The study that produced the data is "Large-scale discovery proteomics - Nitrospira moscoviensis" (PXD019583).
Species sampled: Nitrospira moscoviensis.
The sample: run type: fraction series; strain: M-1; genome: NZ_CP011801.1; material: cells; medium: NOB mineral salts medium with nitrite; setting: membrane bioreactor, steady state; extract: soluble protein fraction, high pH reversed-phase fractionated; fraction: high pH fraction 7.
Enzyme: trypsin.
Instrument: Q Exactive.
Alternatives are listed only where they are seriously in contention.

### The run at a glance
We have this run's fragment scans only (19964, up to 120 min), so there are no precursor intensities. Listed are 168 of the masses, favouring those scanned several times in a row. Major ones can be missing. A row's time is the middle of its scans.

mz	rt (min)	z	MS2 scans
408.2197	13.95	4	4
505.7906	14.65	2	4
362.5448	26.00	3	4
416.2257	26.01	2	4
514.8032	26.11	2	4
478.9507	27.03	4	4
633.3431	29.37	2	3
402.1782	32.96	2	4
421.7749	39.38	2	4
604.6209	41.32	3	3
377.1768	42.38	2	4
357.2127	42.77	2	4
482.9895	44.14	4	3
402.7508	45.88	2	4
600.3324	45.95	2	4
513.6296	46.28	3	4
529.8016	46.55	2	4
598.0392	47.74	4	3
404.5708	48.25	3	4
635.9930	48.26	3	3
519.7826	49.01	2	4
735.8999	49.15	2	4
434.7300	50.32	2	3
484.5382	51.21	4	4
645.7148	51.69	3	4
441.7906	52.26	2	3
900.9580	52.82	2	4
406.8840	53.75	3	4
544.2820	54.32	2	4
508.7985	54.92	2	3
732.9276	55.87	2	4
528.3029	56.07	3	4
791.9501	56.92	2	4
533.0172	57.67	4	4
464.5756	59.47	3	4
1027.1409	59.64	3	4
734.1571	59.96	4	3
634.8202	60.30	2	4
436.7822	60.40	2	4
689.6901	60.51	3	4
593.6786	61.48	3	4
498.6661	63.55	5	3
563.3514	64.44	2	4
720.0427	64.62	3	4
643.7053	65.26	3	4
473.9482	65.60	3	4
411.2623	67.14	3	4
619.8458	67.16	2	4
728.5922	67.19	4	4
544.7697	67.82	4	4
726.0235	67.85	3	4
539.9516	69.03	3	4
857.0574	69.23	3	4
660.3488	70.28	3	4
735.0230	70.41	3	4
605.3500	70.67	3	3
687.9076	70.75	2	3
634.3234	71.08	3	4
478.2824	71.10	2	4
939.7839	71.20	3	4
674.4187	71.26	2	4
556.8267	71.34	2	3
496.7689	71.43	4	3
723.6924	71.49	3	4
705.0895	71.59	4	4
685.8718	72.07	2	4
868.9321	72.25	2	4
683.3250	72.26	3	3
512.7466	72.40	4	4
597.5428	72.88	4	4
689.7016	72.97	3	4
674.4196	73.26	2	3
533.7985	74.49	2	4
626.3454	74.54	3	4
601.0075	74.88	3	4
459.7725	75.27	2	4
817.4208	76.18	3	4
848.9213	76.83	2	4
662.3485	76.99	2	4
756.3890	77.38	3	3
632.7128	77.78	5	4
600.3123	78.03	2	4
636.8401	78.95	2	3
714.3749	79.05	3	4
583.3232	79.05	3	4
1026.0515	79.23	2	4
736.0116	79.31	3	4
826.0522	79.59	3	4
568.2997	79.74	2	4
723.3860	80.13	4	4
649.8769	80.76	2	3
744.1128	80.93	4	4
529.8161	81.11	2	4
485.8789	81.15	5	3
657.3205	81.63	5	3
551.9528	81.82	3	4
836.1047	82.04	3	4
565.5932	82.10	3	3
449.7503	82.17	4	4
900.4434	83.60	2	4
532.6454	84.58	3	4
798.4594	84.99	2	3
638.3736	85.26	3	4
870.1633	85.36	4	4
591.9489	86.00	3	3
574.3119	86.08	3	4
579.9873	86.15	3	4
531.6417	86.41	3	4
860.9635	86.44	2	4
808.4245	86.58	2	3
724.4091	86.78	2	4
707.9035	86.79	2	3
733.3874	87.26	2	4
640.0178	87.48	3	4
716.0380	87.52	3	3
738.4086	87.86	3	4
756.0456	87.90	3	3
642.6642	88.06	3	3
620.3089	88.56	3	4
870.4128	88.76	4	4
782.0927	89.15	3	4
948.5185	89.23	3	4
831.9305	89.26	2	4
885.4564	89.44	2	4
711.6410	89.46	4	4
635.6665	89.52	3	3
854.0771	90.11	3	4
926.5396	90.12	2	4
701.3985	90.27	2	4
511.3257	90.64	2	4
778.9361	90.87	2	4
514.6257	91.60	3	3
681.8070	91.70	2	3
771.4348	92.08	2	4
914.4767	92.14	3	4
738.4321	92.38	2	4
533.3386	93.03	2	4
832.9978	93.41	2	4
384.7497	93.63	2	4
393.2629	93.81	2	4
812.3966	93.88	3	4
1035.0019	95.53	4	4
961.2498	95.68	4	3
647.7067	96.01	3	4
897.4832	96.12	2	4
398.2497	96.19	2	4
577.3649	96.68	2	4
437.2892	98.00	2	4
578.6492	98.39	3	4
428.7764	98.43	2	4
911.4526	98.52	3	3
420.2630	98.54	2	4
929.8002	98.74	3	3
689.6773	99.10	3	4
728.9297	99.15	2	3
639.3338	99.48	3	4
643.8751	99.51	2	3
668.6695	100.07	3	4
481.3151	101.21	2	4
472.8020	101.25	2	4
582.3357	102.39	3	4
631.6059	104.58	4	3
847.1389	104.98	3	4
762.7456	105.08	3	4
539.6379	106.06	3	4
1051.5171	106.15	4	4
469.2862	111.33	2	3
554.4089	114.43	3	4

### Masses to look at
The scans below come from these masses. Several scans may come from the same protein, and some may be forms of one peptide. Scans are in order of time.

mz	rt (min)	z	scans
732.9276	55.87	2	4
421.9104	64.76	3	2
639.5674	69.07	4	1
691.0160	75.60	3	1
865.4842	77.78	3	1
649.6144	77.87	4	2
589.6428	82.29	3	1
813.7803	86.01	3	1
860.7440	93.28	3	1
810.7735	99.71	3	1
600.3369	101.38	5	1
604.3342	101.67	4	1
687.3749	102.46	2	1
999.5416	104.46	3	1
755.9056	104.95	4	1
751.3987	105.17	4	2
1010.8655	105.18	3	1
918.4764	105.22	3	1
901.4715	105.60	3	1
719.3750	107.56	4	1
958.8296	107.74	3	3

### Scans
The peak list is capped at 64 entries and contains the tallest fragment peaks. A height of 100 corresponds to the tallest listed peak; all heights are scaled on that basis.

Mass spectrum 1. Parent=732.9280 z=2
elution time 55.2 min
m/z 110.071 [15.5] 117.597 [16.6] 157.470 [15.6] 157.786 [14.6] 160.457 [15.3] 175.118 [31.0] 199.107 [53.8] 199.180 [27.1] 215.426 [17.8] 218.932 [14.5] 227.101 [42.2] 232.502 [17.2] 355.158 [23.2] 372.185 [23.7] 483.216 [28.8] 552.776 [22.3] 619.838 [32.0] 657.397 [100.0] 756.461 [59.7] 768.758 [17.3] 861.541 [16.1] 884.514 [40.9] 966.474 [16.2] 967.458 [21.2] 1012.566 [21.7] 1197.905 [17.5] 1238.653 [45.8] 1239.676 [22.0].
Peak annotations:
y1 175.12
a2 199.18
internal PEQ 355.16
internal PEQQ 483.22
y11^2 619.84
y6 657.40
y7 756.46
y8 884.51
y9 1012.57
y11 1238.65
Top candidate: LIPEQQVGVNIVR - 90%
Source protein: Chaperonin GroEL (groEL, A0A0K2G9S5)

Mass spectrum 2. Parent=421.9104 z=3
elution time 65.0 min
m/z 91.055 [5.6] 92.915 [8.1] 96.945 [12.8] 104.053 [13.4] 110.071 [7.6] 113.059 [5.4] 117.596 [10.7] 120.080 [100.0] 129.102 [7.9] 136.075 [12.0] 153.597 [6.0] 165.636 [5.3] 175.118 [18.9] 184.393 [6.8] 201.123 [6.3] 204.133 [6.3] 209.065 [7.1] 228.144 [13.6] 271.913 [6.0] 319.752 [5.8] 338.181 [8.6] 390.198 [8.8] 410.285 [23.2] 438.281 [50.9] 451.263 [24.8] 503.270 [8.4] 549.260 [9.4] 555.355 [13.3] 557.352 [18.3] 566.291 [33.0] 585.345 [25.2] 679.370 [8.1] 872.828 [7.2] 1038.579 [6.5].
Peak annotations:
immonium F 120.08
immonium Y 136.08
y1 175.12
b2 228.14
y2 338.18
a4 410.29
b4 438.28
y3 451.26
y4-NH3 549.26
a5 557.35
y4 566.29
b5 585.35
y5 679.37
Top candidate: RAPLFLDLYR - 99%
Source protein: Putative 2-oxoglutarate-Fe(II) oxygenase superfamily (NITMOv2_0492, A0A0K2G7K3)

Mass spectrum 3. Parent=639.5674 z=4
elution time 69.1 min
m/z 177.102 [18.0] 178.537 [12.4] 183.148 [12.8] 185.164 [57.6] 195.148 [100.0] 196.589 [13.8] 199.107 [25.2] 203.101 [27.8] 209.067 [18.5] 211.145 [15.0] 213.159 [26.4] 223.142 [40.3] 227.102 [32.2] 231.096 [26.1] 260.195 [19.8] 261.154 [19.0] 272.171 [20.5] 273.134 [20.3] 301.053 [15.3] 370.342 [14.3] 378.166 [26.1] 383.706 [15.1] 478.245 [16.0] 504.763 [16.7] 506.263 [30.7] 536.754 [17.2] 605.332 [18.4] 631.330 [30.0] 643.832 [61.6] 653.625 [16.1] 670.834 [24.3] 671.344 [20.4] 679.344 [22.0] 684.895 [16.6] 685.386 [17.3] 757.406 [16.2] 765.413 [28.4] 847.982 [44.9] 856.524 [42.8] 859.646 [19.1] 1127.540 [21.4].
Peak annotations:
y2 260.20
internal YVD 378.17
b10-NH3^2 504.76
y4 506.26
y5 605.33
b12^2 643.83
b13-NH3^2 670.83
b13^2 679.34
y9 1127.54
Top candidate: VRADKNVNAGFNAATEEYVDMIK - 90%
Source protein: Chaperonin GroEL (groEL, A0A0K2G9S5)

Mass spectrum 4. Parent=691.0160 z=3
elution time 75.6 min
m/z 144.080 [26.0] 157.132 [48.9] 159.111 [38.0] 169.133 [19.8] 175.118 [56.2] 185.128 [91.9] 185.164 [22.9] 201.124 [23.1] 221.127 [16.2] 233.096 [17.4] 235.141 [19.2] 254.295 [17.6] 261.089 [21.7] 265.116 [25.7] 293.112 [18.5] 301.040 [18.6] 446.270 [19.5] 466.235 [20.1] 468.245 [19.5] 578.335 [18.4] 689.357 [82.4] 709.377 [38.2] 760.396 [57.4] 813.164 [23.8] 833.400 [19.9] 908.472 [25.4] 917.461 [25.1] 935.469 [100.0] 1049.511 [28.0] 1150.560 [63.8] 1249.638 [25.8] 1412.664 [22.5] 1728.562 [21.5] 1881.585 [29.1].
Peak annotations:
a2 157.13
y1 175.12
b2 185.13
internal VT 201.12
internal TM 233.10
internal ME 261.09
internal EY-CO 265.12
internal EY 293.11
y8^2 468.25
y5 578.34
y6 709.38
y8-H2O 917.46
y8 935.47
y9 1049.51
y10 1150.56
y11 1249.64
Top candidate: IALTMEYVTNPEMGAFKR - 90%
Source protein: Putative 2-oxoglutarate-Fe(II) oxygenase superfamily (NITMOv2_0492, A0A0K2G7K3)

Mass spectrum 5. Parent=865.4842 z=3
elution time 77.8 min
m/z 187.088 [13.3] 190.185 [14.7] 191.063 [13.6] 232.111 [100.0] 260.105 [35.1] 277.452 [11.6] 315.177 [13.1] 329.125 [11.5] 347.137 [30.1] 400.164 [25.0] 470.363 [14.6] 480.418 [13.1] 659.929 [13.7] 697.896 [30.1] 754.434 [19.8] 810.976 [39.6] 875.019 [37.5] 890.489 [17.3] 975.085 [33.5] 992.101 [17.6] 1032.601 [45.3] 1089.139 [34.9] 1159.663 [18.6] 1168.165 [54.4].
Peak annotations:
a2 232.11
b2 260.11
b3-H2O 329.13
b3 347.14
b4-H2O 400.16
y12^2 697.90
y13^2 754.43
y14^2 810.98
y15^2 875.02
y17^2 975.09
y18^2 1032.60
y19^2 1089.14
y21-NH3^2 1159.66
y21^2 1168.17
Top candidate: C(cam)VSALDSLKLIPEQQVGVNIVRR - 90%
Source protein: Chaperonin GroEL (groEL, A0A0K2G9S5)

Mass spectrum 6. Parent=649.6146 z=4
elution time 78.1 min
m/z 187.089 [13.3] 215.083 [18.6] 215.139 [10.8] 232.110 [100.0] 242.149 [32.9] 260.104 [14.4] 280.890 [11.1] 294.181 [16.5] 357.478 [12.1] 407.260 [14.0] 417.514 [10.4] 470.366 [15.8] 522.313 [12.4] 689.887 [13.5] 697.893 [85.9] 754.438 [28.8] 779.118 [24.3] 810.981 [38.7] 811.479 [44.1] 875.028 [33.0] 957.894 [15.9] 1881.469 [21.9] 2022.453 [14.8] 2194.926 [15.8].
Peak annotations:
a2 232.11
b2 260.10
y7^2 407.26
y12^2 697.89
y13^2 754.44
y21^3 779.12
y14^2 810.98
y14^2 isotope 811.48
y15^2 875.03
Top candidate: C(cam)VSALDSLKLIPEQQVGVNIVRR with an M+1 precursor - 90%
Source protein: Chaperonin GroEL (groEL, A0A0K2G9S5)

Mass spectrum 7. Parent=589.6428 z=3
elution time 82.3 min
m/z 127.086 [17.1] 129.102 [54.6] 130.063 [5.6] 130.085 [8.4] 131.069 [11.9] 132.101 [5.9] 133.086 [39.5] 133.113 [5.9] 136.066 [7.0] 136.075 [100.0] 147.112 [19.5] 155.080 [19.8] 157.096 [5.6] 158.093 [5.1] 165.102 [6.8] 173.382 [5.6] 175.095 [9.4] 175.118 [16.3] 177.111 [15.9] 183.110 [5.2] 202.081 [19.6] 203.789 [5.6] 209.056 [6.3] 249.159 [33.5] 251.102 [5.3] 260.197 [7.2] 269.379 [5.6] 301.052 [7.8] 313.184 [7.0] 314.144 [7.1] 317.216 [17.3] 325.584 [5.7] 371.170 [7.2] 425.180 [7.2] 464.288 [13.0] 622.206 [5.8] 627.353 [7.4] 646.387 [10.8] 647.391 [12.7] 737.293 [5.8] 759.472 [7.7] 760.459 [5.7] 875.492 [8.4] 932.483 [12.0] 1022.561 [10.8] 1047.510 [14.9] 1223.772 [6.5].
Peak annotations:
y1-H2O 129.10
y1-NH3 130.09
immonium Y 136.08
y1 147.11
a2 249.16
y2 260.20
y3 317.22
y4 464.29
y5 627.35
y8 932.48
y9 1047.51
Top candidate: LYSNLKDSFAYFGLK with an M+1 precursor - 99%
Source protein: Putative 2-oxoglutarate-Fe(II) oxygenase superfamily (NITMOv2_0492, A0A0K2G7K3)

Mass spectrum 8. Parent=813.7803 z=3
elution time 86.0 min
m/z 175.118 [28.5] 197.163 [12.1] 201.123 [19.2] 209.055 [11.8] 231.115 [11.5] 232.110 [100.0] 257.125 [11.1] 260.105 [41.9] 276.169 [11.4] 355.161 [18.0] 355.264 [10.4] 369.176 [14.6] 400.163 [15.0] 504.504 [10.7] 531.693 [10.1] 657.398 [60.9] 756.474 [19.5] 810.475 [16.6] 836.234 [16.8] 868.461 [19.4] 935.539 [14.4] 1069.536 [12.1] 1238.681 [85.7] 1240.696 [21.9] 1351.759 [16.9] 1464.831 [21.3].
Peak annotations:
y1 175.12
internal SL 201.12
a2 232.11
internal QQ 257.13
b2 260.11
internal PEQ 355.16
b4-H2O 400.16
y6 657.40
y7 756.47
y11 1238.68
y12 1351.76
y13 1464.83
Top candidate: C(cam)VSALDSLKLIPEQQVGVNIVR with an M+1 precursor - 90%
Source protein: Chaperonin GroEL (groEL, A0A0K2G9S5)

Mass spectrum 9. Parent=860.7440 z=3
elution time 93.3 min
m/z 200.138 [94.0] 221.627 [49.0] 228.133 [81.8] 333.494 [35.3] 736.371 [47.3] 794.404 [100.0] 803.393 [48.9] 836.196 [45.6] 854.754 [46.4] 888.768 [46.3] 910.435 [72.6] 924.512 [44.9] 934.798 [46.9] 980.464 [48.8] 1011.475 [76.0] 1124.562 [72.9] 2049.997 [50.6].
Peak annotations: -
Top candidate: no reliable match

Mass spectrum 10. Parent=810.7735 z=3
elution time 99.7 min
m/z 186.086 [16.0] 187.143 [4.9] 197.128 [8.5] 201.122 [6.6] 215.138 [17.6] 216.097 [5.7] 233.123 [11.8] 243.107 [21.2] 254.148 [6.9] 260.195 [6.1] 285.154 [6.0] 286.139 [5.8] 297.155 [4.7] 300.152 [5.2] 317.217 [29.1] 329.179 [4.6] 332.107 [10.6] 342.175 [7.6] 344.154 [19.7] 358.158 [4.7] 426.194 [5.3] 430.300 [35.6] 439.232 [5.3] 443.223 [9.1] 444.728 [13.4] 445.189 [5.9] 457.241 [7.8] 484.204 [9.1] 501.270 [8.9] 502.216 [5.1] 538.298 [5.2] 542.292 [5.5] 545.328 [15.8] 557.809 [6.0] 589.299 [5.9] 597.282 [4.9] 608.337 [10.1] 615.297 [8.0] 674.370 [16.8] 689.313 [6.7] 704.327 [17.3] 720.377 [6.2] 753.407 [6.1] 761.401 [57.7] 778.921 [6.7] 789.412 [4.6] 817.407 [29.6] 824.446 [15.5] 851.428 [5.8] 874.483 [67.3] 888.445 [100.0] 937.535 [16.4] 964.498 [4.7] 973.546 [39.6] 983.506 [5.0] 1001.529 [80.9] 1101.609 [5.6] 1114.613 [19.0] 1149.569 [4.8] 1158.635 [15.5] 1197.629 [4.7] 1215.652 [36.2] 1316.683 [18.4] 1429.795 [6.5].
Peak annotations:
internal GQ 186.09
internal LT-CO 187.14
internal LT-H2O 197.13
internal IS 201.12
internal LT 215.14
internal TGG 216.10
internal GGQ 243.11
y2 260.20
internal GQV 285.15
internal DLG 286.14
internal DIA 300.15
y3 317.22
y6-NH3^2 329.18
internal SED 332.11
internal GGQV 342.18
b6-NH3^2 344.15
internal LED 358.16
y4 430.30
b8^2 444.73
internal ISED 445.19
b9^2 501.27
y5 545.33
b10^2 557.81
b5 589.30
b11^2 608.34
y6 674.37
b6 704.33
b14-H2O^2 720.38
b7-CH4SO 753.41
y7 761.40
b15^2 778.92
a7 789.41
b7 817.41
b8-CH4SO 824.45
y8 874.48
b8 888.45
b9-CH4SO 937.54
y9 973.55
b9 1001.53
y10 1101.61
b10 1114.61
y11 1158.64
y12-H2O 1197.63
b11 1215.65
y14 1429.80
Top candidate: KAM(ox)LEDIAILTGGQVISEDLGIK - 99%
Source protein: Chaperonin GroEL (groEL, A0A0K2G9S5)

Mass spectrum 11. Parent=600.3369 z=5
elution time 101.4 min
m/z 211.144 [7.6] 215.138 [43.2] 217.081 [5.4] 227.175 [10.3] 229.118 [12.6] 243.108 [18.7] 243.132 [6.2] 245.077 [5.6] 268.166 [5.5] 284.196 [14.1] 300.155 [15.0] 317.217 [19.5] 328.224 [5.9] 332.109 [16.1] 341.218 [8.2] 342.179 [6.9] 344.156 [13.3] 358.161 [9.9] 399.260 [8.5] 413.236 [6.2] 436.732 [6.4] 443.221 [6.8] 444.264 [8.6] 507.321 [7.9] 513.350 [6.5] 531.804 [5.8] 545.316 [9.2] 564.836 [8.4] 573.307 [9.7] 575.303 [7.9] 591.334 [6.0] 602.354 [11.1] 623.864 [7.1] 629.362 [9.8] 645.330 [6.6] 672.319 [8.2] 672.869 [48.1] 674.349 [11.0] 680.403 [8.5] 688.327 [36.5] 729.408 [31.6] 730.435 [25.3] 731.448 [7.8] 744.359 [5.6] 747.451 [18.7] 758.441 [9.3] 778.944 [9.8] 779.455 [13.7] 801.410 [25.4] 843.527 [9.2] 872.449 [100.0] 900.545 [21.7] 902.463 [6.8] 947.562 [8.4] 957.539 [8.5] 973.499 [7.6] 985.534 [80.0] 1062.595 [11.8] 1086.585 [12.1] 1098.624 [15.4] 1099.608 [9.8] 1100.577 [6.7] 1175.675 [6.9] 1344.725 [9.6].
Peak annotations:
internal LT 215.14
internal SE 217.08
internal IL 227.18
internal DI 229.12
internal GGQ 243.11
internal LE 243.13
internal ED 245.08
internal LGI 284.20
internal DIA 300.16
internal ILT 328.22
internal SED 332.11
internal QVI 341.22
internal GGQV 342.18
internal TGGQ 344.16
internal LED 358.16
internal AILT 399.26
internal DIAI 413.24
b8^2 436.73
b4 444.26
y9^2 507.32
y10^2 564.84
b5 573.31
b11-H2O^2 591.33
y5 602.35
y11^2 629.36
y12^2 672.87
b6 688.33
y13^2 729.41
y6 730.44
y14^2 778.94
b7 801.41
y7 843.53
b8 872.45
y8 900.55
a9 957.54
b9 985.53
b10 1098.62
y12 1344.73
Top candidate: KAMLEDIAILTGGQVISEDLGIKLENVK - 99%
Source protein: Chaperonin GroEL (groEL, A0A0K2G9S5)

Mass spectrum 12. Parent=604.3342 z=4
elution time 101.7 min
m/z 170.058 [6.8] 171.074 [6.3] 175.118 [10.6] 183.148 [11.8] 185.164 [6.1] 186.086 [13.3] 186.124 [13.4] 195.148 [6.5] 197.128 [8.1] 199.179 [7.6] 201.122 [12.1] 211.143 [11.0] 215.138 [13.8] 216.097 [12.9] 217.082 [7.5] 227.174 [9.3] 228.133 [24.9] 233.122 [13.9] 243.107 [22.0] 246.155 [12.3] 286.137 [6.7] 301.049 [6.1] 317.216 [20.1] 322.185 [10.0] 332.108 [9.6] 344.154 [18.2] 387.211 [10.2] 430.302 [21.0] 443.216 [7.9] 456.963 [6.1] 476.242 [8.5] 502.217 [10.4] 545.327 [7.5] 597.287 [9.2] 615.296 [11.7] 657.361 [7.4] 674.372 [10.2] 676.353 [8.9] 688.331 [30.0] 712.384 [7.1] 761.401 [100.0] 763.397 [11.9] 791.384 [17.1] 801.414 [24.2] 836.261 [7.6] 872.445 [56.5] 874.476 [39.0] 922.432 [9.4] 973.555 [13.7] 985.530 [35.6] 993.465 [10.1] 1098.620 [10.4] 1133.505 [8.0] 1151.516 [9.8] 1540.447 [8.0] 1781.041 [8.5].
Compared with scan 10, the neutral mass is about 15.99 Da lighter. Shared peaks include that scan's y3, y4, y5, y6, y7, y8 and y9. Shifted by that mass: that scan's b6 to 688.33, b7 to 801.41, b8 to 872.45, b9 to 985.53, b10 to 1098.62.
Peak annotations:
internal GQ 186.09
internal LT-H2O 197.13
internal IL-CO 199.18
internal IS 201.12
internal LT 215.14
internal TGG 216.10
internal SE 217.08
internal IL 227.17
internal QV 228.13
internal GGQ 243.11
internal DLG 286.14
y3 317.22
internal SED 332.11
internal TGGQ 344.15
y4 430.30
y5 545.33
b13^2 657.36
y6 674.37
b6 688.33
b14-H2O^2 712.38
y7 761.40
b7 801.41
b8 872.45
y8 874.48
y9 973.56
b9 985.53
b10 1098.62
Top candidate: KAMLEDIAILTGGQVISEDLGIK - 99%
Source protein: Chaperonin GroEL (groEL, A0A0K2G9S5)

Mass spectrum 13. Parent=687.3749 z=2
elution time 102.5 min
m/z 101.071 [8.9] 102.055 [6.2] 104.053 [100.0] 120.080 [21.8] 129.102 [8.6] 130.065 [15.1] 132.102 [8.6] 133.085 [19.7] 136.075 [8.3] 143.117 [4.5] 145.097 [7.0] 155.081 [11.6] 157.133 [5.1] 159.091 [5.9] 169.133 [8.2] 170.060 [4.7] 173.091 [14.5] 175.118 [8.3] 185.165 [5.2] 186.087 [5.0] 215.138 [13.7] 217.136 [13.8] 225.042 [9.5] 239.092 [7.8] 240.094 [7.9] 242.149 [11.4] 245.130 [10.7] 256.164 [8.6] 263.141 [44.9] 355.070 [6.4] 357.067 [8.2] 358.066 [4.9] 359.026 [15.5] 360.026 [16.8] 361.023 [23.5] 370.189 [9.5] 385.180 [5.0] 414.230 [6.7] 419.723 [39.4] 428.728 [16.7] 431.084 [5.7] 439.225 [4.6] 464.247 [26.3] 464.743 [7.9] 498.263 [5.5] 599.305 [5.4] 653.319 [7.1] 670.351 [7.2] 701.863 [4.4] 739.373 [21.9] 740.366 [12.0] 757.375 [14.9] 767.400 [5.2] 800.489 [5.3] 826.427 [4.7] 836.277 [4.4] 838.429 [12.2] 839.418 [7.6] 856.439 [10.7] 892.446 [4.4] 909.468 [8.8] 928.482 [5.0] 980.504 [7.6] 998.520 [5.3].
Peak annotations:
immonium Q 101.07
immonium M 104.05
y1 132.10
a2 145.10
b2-H2O 155.08
b2 173.09
internal NA 186.09
internal LQ 242.15
y2-H2O 245.13
internal AAL 256.16
y2 263.14
internal QNAA 385.18
b4 414.23
b6 599.31
b7-NH3 653.32
b7 670.35
b8-H2O 739.37
b8-NH3 740.37
b8 757.38
b9-H2O 838.43
b9-NH3 839.42
b9 856.44
b10-H2O 909.47
b11-H2O 980.50
b11 998.52
Top candidate: TALQNAASVAALML - 99%
Source protein: Chaperonin GroEL (groEL, A0A0K2G9S5)

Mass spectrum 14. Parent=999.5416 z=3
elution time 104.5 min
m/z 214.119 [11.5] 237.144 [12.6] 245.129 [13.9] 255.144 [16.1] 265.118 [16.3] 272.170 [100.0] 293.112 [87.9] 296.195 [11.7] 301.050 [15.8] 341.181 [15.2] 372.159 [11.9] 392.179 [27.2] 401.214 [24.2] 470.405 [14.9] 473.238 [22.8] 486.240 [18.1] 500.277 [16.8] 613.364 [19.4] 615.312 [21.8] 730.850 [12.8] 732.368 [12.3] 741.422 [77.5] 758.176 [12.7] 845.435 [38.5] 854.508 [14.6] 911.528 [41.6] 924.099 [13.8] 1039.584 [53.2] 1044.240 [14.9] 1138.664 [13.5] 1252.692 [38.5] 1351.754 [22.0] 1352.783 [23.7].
Peak annotations:
internal VN 214.12
internal PF 245.13
y2-NH3 255.14
a2 265.12
y2 272.17
b2 293.11
internal VPV 296.20
internal PVGS 341.18
b3 392.18
y3 401.21
internal PFLD 473.24
y4 500.28
y5 613.36
internal PFLDAA 615.31
y7 741.42
b8 845.44
y8 854.51
y9 911.53
y10 1039.58
y11 1138.66
y12 1252.69
y13 1351.75
Top candidate: YEVPVGSLPFLDAASVVNVQGIGAIVEPR - 99%
Source protein: Type II toxin-antitoxin system PemK/MazF family toxin (NITMOv2_2691, A0A0K2GER0)

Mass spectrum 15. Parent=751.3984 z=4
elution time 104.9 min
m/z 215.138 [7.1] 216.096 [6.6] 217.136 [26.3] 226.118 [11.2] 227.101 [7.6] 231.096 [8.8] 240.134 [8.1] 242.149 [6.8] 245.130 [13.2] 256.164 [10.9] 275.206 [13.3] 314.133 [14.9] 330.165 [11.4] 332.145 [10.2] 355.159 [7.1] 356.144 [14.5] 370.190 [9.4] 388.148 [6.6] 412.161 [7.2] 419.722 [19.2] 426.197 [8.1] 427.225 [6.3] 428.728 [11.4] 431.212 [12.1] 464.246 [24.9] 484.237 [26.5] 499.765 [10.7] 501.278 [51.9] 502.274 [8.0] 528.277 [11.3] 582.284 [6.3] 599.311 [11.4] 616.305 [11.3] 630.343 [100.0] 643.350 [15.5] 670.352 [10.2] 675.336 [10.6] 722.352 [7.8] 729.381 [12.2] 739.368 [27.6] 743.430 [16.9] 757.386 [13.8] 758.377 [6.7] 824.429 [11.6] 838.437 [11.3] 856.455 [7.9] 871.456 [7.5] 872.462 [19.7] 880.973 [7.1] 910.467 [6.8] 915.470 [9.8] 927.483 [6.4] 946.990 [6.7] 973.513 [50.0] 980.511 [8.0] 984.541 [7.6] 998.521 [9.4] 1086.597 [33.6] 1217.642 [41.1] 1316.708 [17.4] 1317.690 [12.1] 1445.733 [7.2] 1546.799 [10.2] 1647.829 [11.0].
Against scan 13, this peptide measures about 1628.83 Da heavier. Shared peaks include that scan's b6, b7, b8, b9 and b11.
Peak annotations:
internal LT 215.14
internal LM-CO 217.14
internal PE 227.10
internal TE 231.10
internal LQ 242.15
internal LM 245.13
internal AAL 256.16
y2 275.21
internal TTE-H2O 314.13
internal TEV 330.17
internal TTE 332.15
internal PEE 356.14
internal ALQN 427.23
internal TTEV 431.21
internal PEEK 484.24
b5 528.28
b6-NH3 582.28
b6 599.31
y5 630.34
b7 670.35
b8-H2O 739.37
y6 743.43
b8 757.39
y14^2 824.43
b9-H2O 838.44
b9 856.46
y7 872.46
y15^2 880.97
b10-NH3 910.47
b10 927.48
y8 973.51
b11-H2O 980.51
b11 998.52
y9 1086.60
y10 1217.64
y11 1316.71
y12 1445.73
y13 1546.80
y14 1647.83
Top candidate: TALQNAASVAALMLTTEVMITEIPEEKK - 99%
Source protein: Chaperonin GroEL (groEL, A0A0K2G9S5)
Likely co-fragmented peptide: LVSPEIEQLLSQWIDPATGR/3 at m/z 751.40, with y5 501.28, y6 616.31, y7 729.38, y8 915.47

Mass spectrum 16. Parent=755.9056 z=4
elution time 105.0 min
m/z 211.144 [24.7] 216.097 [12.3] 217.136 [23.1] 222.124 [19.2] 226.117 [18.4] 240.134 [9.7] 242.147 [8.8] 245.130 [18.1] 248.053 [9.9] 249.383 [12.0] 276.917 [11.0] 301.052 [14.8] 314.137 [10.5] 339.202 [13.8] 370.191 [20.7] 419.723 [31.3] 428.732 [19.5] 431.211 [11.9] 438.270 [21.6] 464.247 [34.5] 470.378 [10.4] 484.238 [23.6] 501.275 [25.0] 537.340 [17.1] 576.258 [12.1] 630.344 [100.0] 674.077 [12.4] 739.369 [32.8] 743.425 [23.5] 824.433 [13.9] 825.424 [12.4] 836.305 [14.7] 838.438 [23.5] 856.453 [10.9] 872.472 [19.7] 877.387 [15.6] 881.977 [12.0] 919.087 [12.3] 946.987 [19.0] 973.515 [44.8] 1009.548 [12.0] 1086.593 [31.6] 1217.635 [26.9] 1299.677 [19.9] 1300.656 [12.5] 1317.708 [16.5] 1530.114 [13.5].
Peak annotations:
internal VAA 242.15
internal TTEV 431.21
internal PEEK 484.24
y5 630.34
b8-H2O 739.37
y6 743.43
y14^2 824.43
b9-H2O 838.44
b9 856.45
y7 872.47
y8 973.52
y9 1086.59
y10 1217.64
y11-NH3 1299.68
Top candidate: TALQNAASVAALM(ox)LTTEVMITEIPEEKK with an M+2 precursor - 90%
Source protein: Chaperonin GroEL (groEL, A0A0K2G9S5)

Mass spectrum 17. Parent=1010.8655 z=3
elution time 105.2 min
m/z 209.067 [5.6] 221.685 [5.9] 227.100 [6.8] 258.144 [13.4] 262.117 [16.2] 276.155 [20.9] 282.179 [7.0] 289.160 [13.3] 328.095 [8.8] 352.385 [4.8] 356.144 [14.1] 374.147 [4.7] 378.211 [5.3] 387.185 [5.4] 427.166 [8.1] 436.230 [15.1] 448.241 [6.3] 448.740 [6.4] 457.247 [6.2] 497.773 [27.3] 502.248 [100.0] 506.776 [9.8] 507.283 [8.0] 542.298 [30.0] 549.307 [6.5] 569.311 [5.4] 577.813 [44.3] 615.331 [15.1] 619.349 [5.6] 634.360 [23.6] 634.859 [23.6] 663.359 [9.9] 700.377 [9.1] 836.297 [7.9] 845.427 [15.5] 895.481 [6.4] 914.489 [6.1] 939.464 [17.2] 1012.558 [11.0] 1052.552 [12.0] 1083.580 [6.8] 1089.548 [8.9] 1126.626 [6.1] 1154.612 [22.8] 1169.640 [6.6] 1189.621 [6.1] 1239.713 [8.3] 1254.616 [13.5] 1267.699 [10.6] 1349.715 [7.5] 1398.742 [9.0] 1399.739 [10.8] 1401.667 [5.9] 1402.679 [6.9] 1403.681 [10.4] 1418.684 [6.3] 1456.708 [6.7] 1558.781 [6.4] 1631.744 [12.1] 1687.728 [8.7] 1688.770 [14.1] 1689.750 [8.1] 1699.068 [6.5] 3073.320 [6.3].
Peak annotations:
internal PE 227.10
y2-H2O 258.14
y2 276.16
internal PEE 356.14
b7^2 378.21
y3-H2O 387.19
b9-H2O^2 448.24
b9-NH3^2 448.74
b9^2 457.25
b10-H2O^2 497.77
y4 502.25
b10^2 506.78
b11^2 542.30
b12-NH3^2 569.31
b12^2 577.81
y5 615.33
b13^2 634.36
b13^2 isotope 634.86
y7 845.43
b9-H2O 895.48
b10 1012.56
b11 1083.58
y9 1089.55
a12 1126.63
b12 1154.61
a13 1239.71
b13 1267.70
b14 1398.74
b14 isotope 1399.74
y12-NH3 1401.67
y12-NH3 isotope 1402.68
y12-NH3 2nd isotope 1403.68
y12 1418.68
Top candidate: RTALQNAASVAALMLTTEVMITEIPEEK - 90%
Source protein: Chaperonin GroEL (groEL, A0A0K2G9S5)

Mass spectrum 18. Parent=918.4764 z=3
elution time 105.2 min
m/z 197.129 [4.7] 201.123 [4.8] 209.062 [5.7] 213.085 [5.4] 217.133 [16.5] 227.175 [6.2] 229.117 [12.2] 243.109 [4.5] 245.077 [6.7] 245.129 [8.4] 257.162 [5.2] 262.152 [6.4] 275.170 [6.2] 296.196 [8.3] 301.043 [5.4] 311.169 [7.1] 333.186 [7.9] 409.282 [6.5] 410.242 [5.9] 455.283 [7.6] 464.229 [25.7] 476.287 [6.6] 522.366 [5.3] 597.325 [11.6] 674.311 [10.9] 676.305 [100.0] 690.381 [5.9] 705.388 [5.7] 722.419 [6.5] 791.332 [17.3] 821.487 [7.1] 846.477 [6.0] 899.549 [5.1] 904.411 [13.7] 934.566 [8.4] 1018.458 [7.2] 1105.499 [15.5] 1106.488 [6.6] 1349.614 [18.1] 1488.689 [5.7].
Peak annotations:
internal PV 197.13
internal LD-CO 201.12
internal DP 213.09
internal LL 227.18
internal LD 229.12
internal QN 243.11
internal DE 245.08
y2-NH3 245.13
y2 262.15
internal PVV 296.20
internal NPV 311.17
y3 333.19
internal PVVL 409.28
internal NPVV 410.24
internal LLLD 455.28
y4 464.23
internal PVVLL 522.37
internal PFSNLD 674.31
y6 676.31
b7-NH3 705.39
b7 722.42
y7 791.33
b8 821.49
y8 904.41
b9 934.57
y9 1018.46
y10 1105.50
y12 1349.61
Top candidate: ALVQNPVVLLLDEPFSNLDPDMASR - 99%
Source protein: Spermidine/putrescine import ATP-binding protein PotA (potA, A0A0K2G9S3)

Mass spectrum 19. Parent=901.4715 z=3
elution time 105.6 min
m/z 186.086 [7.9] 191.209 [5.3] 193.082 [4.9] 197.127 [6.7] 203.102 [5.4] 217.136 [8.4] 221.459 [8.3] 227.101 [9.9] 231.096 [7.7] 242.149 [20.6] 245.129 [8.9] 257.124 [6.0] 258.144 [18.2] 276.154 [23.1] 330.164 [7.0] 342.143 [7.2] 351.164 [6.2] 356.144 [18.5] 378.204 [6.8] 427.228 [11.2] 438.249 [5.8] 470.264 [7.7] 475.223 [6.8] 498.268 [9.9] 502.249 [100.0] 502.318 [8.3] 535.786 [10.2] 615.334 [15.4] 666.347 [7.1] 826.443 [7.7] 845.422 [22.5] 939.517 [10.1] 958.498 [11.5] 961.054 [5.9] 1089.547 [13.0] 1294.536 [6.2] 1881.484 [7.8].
Relative to scan 17, this peptide measures about 328.18 Da lighter. The peaks in common include that scan's y2, y4, y5, y7 and y9. Moved by the same mass: that scan's b12 to 826.44 (b9 here), b13 to 939.52 (b10 here).
Peak annotations:
internal NA 186.09
y3^2 203.10
internal LM-CO 217.14
internal PE 227.10
internal TE 231.10
b2 242.15
internal LM 245.13
internal NAA 257.12
y2-H2O 258.14
y2 276.15
internal TEV 330.16
internal PEE 356.14
b4 427.23
internal MITE 475.22
b5 498.27
y4 502.25
y5 615.33
b7-H2O 666.35
b9 826.44
y7 845.42
b10 939.52
y8 958.50
y9 1089.55
Top candidate: LQNAASVAALMLTTEVMITEIPEEK - 99%
Source protein: Chaperonin GroEL (groEL, A0A0K2G9S5)

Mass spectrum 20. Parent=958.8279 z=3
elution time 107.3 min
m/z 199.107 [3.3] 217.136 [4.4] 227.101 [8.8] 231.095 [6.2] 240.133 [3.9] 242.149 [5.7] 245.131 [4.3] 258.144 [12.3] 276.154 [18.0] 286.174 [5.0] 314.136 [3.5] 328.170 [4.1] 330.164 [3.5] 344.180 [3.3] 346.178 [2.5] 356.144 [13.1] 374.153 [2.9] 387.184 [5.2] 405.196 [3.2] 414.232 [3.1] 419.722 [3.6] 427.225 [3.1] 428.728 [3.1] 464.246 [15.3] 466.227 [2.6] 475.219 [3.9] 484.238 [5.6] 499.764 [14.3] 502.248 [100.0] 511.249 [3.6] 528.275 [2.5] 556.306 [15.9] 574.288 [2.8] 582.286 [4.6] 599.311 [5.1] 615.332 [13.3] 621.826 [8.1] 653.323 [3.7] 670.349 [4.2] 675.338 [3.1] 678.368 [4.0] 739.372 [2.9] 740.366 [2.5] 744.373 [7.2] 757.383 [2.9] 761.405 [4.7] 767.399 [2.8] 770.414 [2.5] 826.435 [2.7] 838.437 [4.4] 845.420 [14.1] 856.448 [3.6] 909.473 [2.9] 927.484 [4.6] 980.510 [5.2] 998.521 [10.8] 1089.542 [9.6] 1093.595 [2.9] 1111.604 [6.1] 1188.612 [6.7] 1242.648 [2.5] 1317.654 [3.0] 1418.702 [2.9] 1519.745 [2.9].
Against scan 15, this peptide measures about 128.10 Da lighter. The peaks in common include scan 15's b5, b6, b7, b8, b9, b10 and b11. Shifted by that mass: scan 15's y5 to 502.25 (y4 here), y6 to 615.33 (y5 here), y7 to 744.37 (y6 here), y8 to 845.42 (y7 here), y10 to 1089.54 (y9 here).
Peak annotations:
internal PE-CO 199.11
internal LM-CO 217.14
internal PE 227.10
internal TE 231.10
internal LQ 242.15
internal LM 245.13
y2-H2O 258.14
y2 276.15
b3 286.17
internal MLT-H2O 328.17
internal TEV 330.16
internal ITE 344.18
internal MLT 346.18
internal PEE 356.14
y3-H2O 387.18
y3 405.20
b4 414.23
internal ALQN 427.23
internal MITE 475.22
y4-H2O 484.24
y4 502.25
b5-NH3 511.25
b5 528.28
b6-NH3 582.29
b6 599.31
y5 615.33
b7-NH3 653.32
b7 670.35
b8-H2O 739.37
y6 744.37
b8 757.38
b9-H2O 838.44
y7 845.42
b9 856.45
b10-H2O 909.47
b10 927.48
b11-H2O 980.51
b11 998.52
y9 1089.54
b12-H2O 1093.60
b12 1111.60
y10 1188.61
b13 1242.65
y11 1317.65
y12 1418.70
y13 1519.75
Top candidate: TALQNAASVAALMLTTEVMITEIPEEK - 99%
Source protein: Chaperonin GroEL (groEL, A0A0K2G9S5)

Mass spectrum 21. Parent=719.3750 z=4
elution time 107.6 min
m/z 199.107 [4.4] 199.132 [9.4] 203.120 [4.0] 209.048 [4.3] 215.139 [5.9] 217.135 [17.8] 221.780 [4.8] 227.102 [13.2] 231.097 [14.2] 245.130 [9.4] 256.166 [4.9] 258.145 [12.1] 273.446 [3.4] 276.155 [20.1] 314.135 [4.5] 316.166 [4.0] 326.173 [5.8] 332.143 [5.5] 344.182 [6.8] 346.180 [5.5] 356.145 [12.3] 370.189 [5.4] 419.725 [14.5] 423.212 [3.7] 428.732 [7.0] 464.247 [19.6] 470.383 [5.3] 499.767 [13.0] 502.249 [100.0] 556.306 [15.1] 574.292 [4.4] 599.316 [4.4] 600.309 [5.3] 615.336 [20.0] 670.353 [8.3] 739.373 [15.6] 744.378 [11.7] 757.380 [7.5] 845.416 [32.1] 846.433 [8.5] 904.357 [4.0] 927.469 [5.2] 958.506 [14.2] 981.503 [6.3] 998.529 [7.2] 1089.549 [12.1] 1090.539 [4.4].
Same neutral mass as scan 20, at another charge and at about the same time. The peaks in common include scan 20's b8, b11, y2, y4, y5, y6, y7 and y9.
Peak annotations:
internal PE-CO 199.11
internal LT 215.14
internal LM-CO 217.14
internal PE 227.10
internal TE 231.10
internal LM 245.13
internal AAL 256.17
y2-H2O 258.15
y2 276.16
internal TTE-H2O 314.14
internal ALM 316.17
internal ITE-H2O 326.17
internal TTE 332.14
internal ITE 344.18
internal MLT 346.18
internal PEE 356.15
y7^2 423.21
y4 502.25
b6 599.32
y5 615.34
b7 670.35
b8-H2O 739.37
y6 744.38
b8 757.38
y7 845.42
y8 958.51
b11-NH3 981.50
b11 998.53
y9 1089.55
Top candidate: TALQNAASVAALMLTTEVMITEIPEEK - 90%
Source protein: Chaperonin GroEL (groEL, A0A0K2G9S5)

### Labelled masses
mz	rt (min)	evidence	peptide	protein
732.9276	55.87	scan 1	LIPEQQVGVNIVR	groEL
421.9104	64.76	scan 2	RAPLFLDLYR	Putative 2-oxoglutarate-Fe(II) oxygenase superfamily (A0A0K2G7K3)
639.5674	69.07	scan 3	VRADKNVNAGFNAATEEYVDMIK	groEL
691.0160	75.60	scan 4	IALTMEYVTNPEMGAFKR	Putative 2-oxoglutarate-Fe(II) oxygenase superfamily (A0A0K2G7K3)
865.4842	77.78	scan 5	C(cam)VSALDSLKLIPEQQVGVNIVRR	groEL
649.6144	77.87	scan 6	C(cam)VSALDSLKLIPEQQVGVNIVRR with an M+1 precursor	groEL
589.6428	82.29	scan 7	LYSNLKDSFAYFGLK with an M+1 precursor	Putative 2-oxoglutarate-Fe(II) oxygenase superfamily (A0A0K2G7K3)
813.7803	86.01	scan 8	C(cam)VSALDSLKLIPEQQVGVNIVR with an M+1 precursor	groEL
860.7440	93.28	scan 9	not assigned	-
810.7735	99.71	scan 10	KAM(ox)LEDIAILTGGQVISEDLGIK	groEL
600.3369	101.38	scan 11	KAMLEDIAILTGGQVISEDLGIKLENVK	groEL
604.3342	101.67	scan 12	KAMLEDIAILTGGQVISEDLGIK	groEL
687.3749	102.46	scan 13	TALQNAASVAALML	groEL
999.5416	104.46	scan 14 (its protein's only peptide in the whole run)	YEVPVGSLPFLDAASVVNVQGIGAIVEPR	Type II toxin-antitoxin system PemK/MazF family toxin (A0A0K2GER0) (rests on one peptide)
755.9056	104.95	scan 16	TALQNAASVAALM(ox)LTTEVMITEIPEEKK with an M+2 precursor	groEL
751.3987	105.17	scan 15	TALQNAASVAALMLTTEVMITEIPEEKK	groEL
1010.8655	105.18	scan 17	RTALQNAASVAALMLTTEVMITEIPEEK	groEL
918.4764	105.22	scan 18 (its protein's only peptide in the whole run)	ALVQNPVVLLLDEPFSNLDPDMASR	potA (rests on one peptide)
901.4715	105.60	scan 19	LQNAASVAALMLTTEVMITEIPEEK	groEL
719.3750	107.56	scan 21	TALQNAASVAALMLTTEVMITEIPEEK	groEL
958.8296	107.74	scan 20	TALQNAASVAALMLTTEVMITEIPEEK	groEL

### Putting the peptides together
- Scans 1, 3, 5, 6, 8, 10, 11, 12, 13, 15, 16, 17, 19, 20 and 21: 11 peptides of Chaperonin GroEL (groEL, A0A0K2G9S5). These scans cover residues 285-312, 421-443, 467-489 and 500-528 of its 545 residues.
- Scans 2, 4 and 7: 3 peptides of Putative 2-oxoglutarate-Fe(II) oxygenase superfamily (NITMOv2_0492, A0A0K2G7K3). These scans cover residues 84-93 and 208-240 of its 252 residues.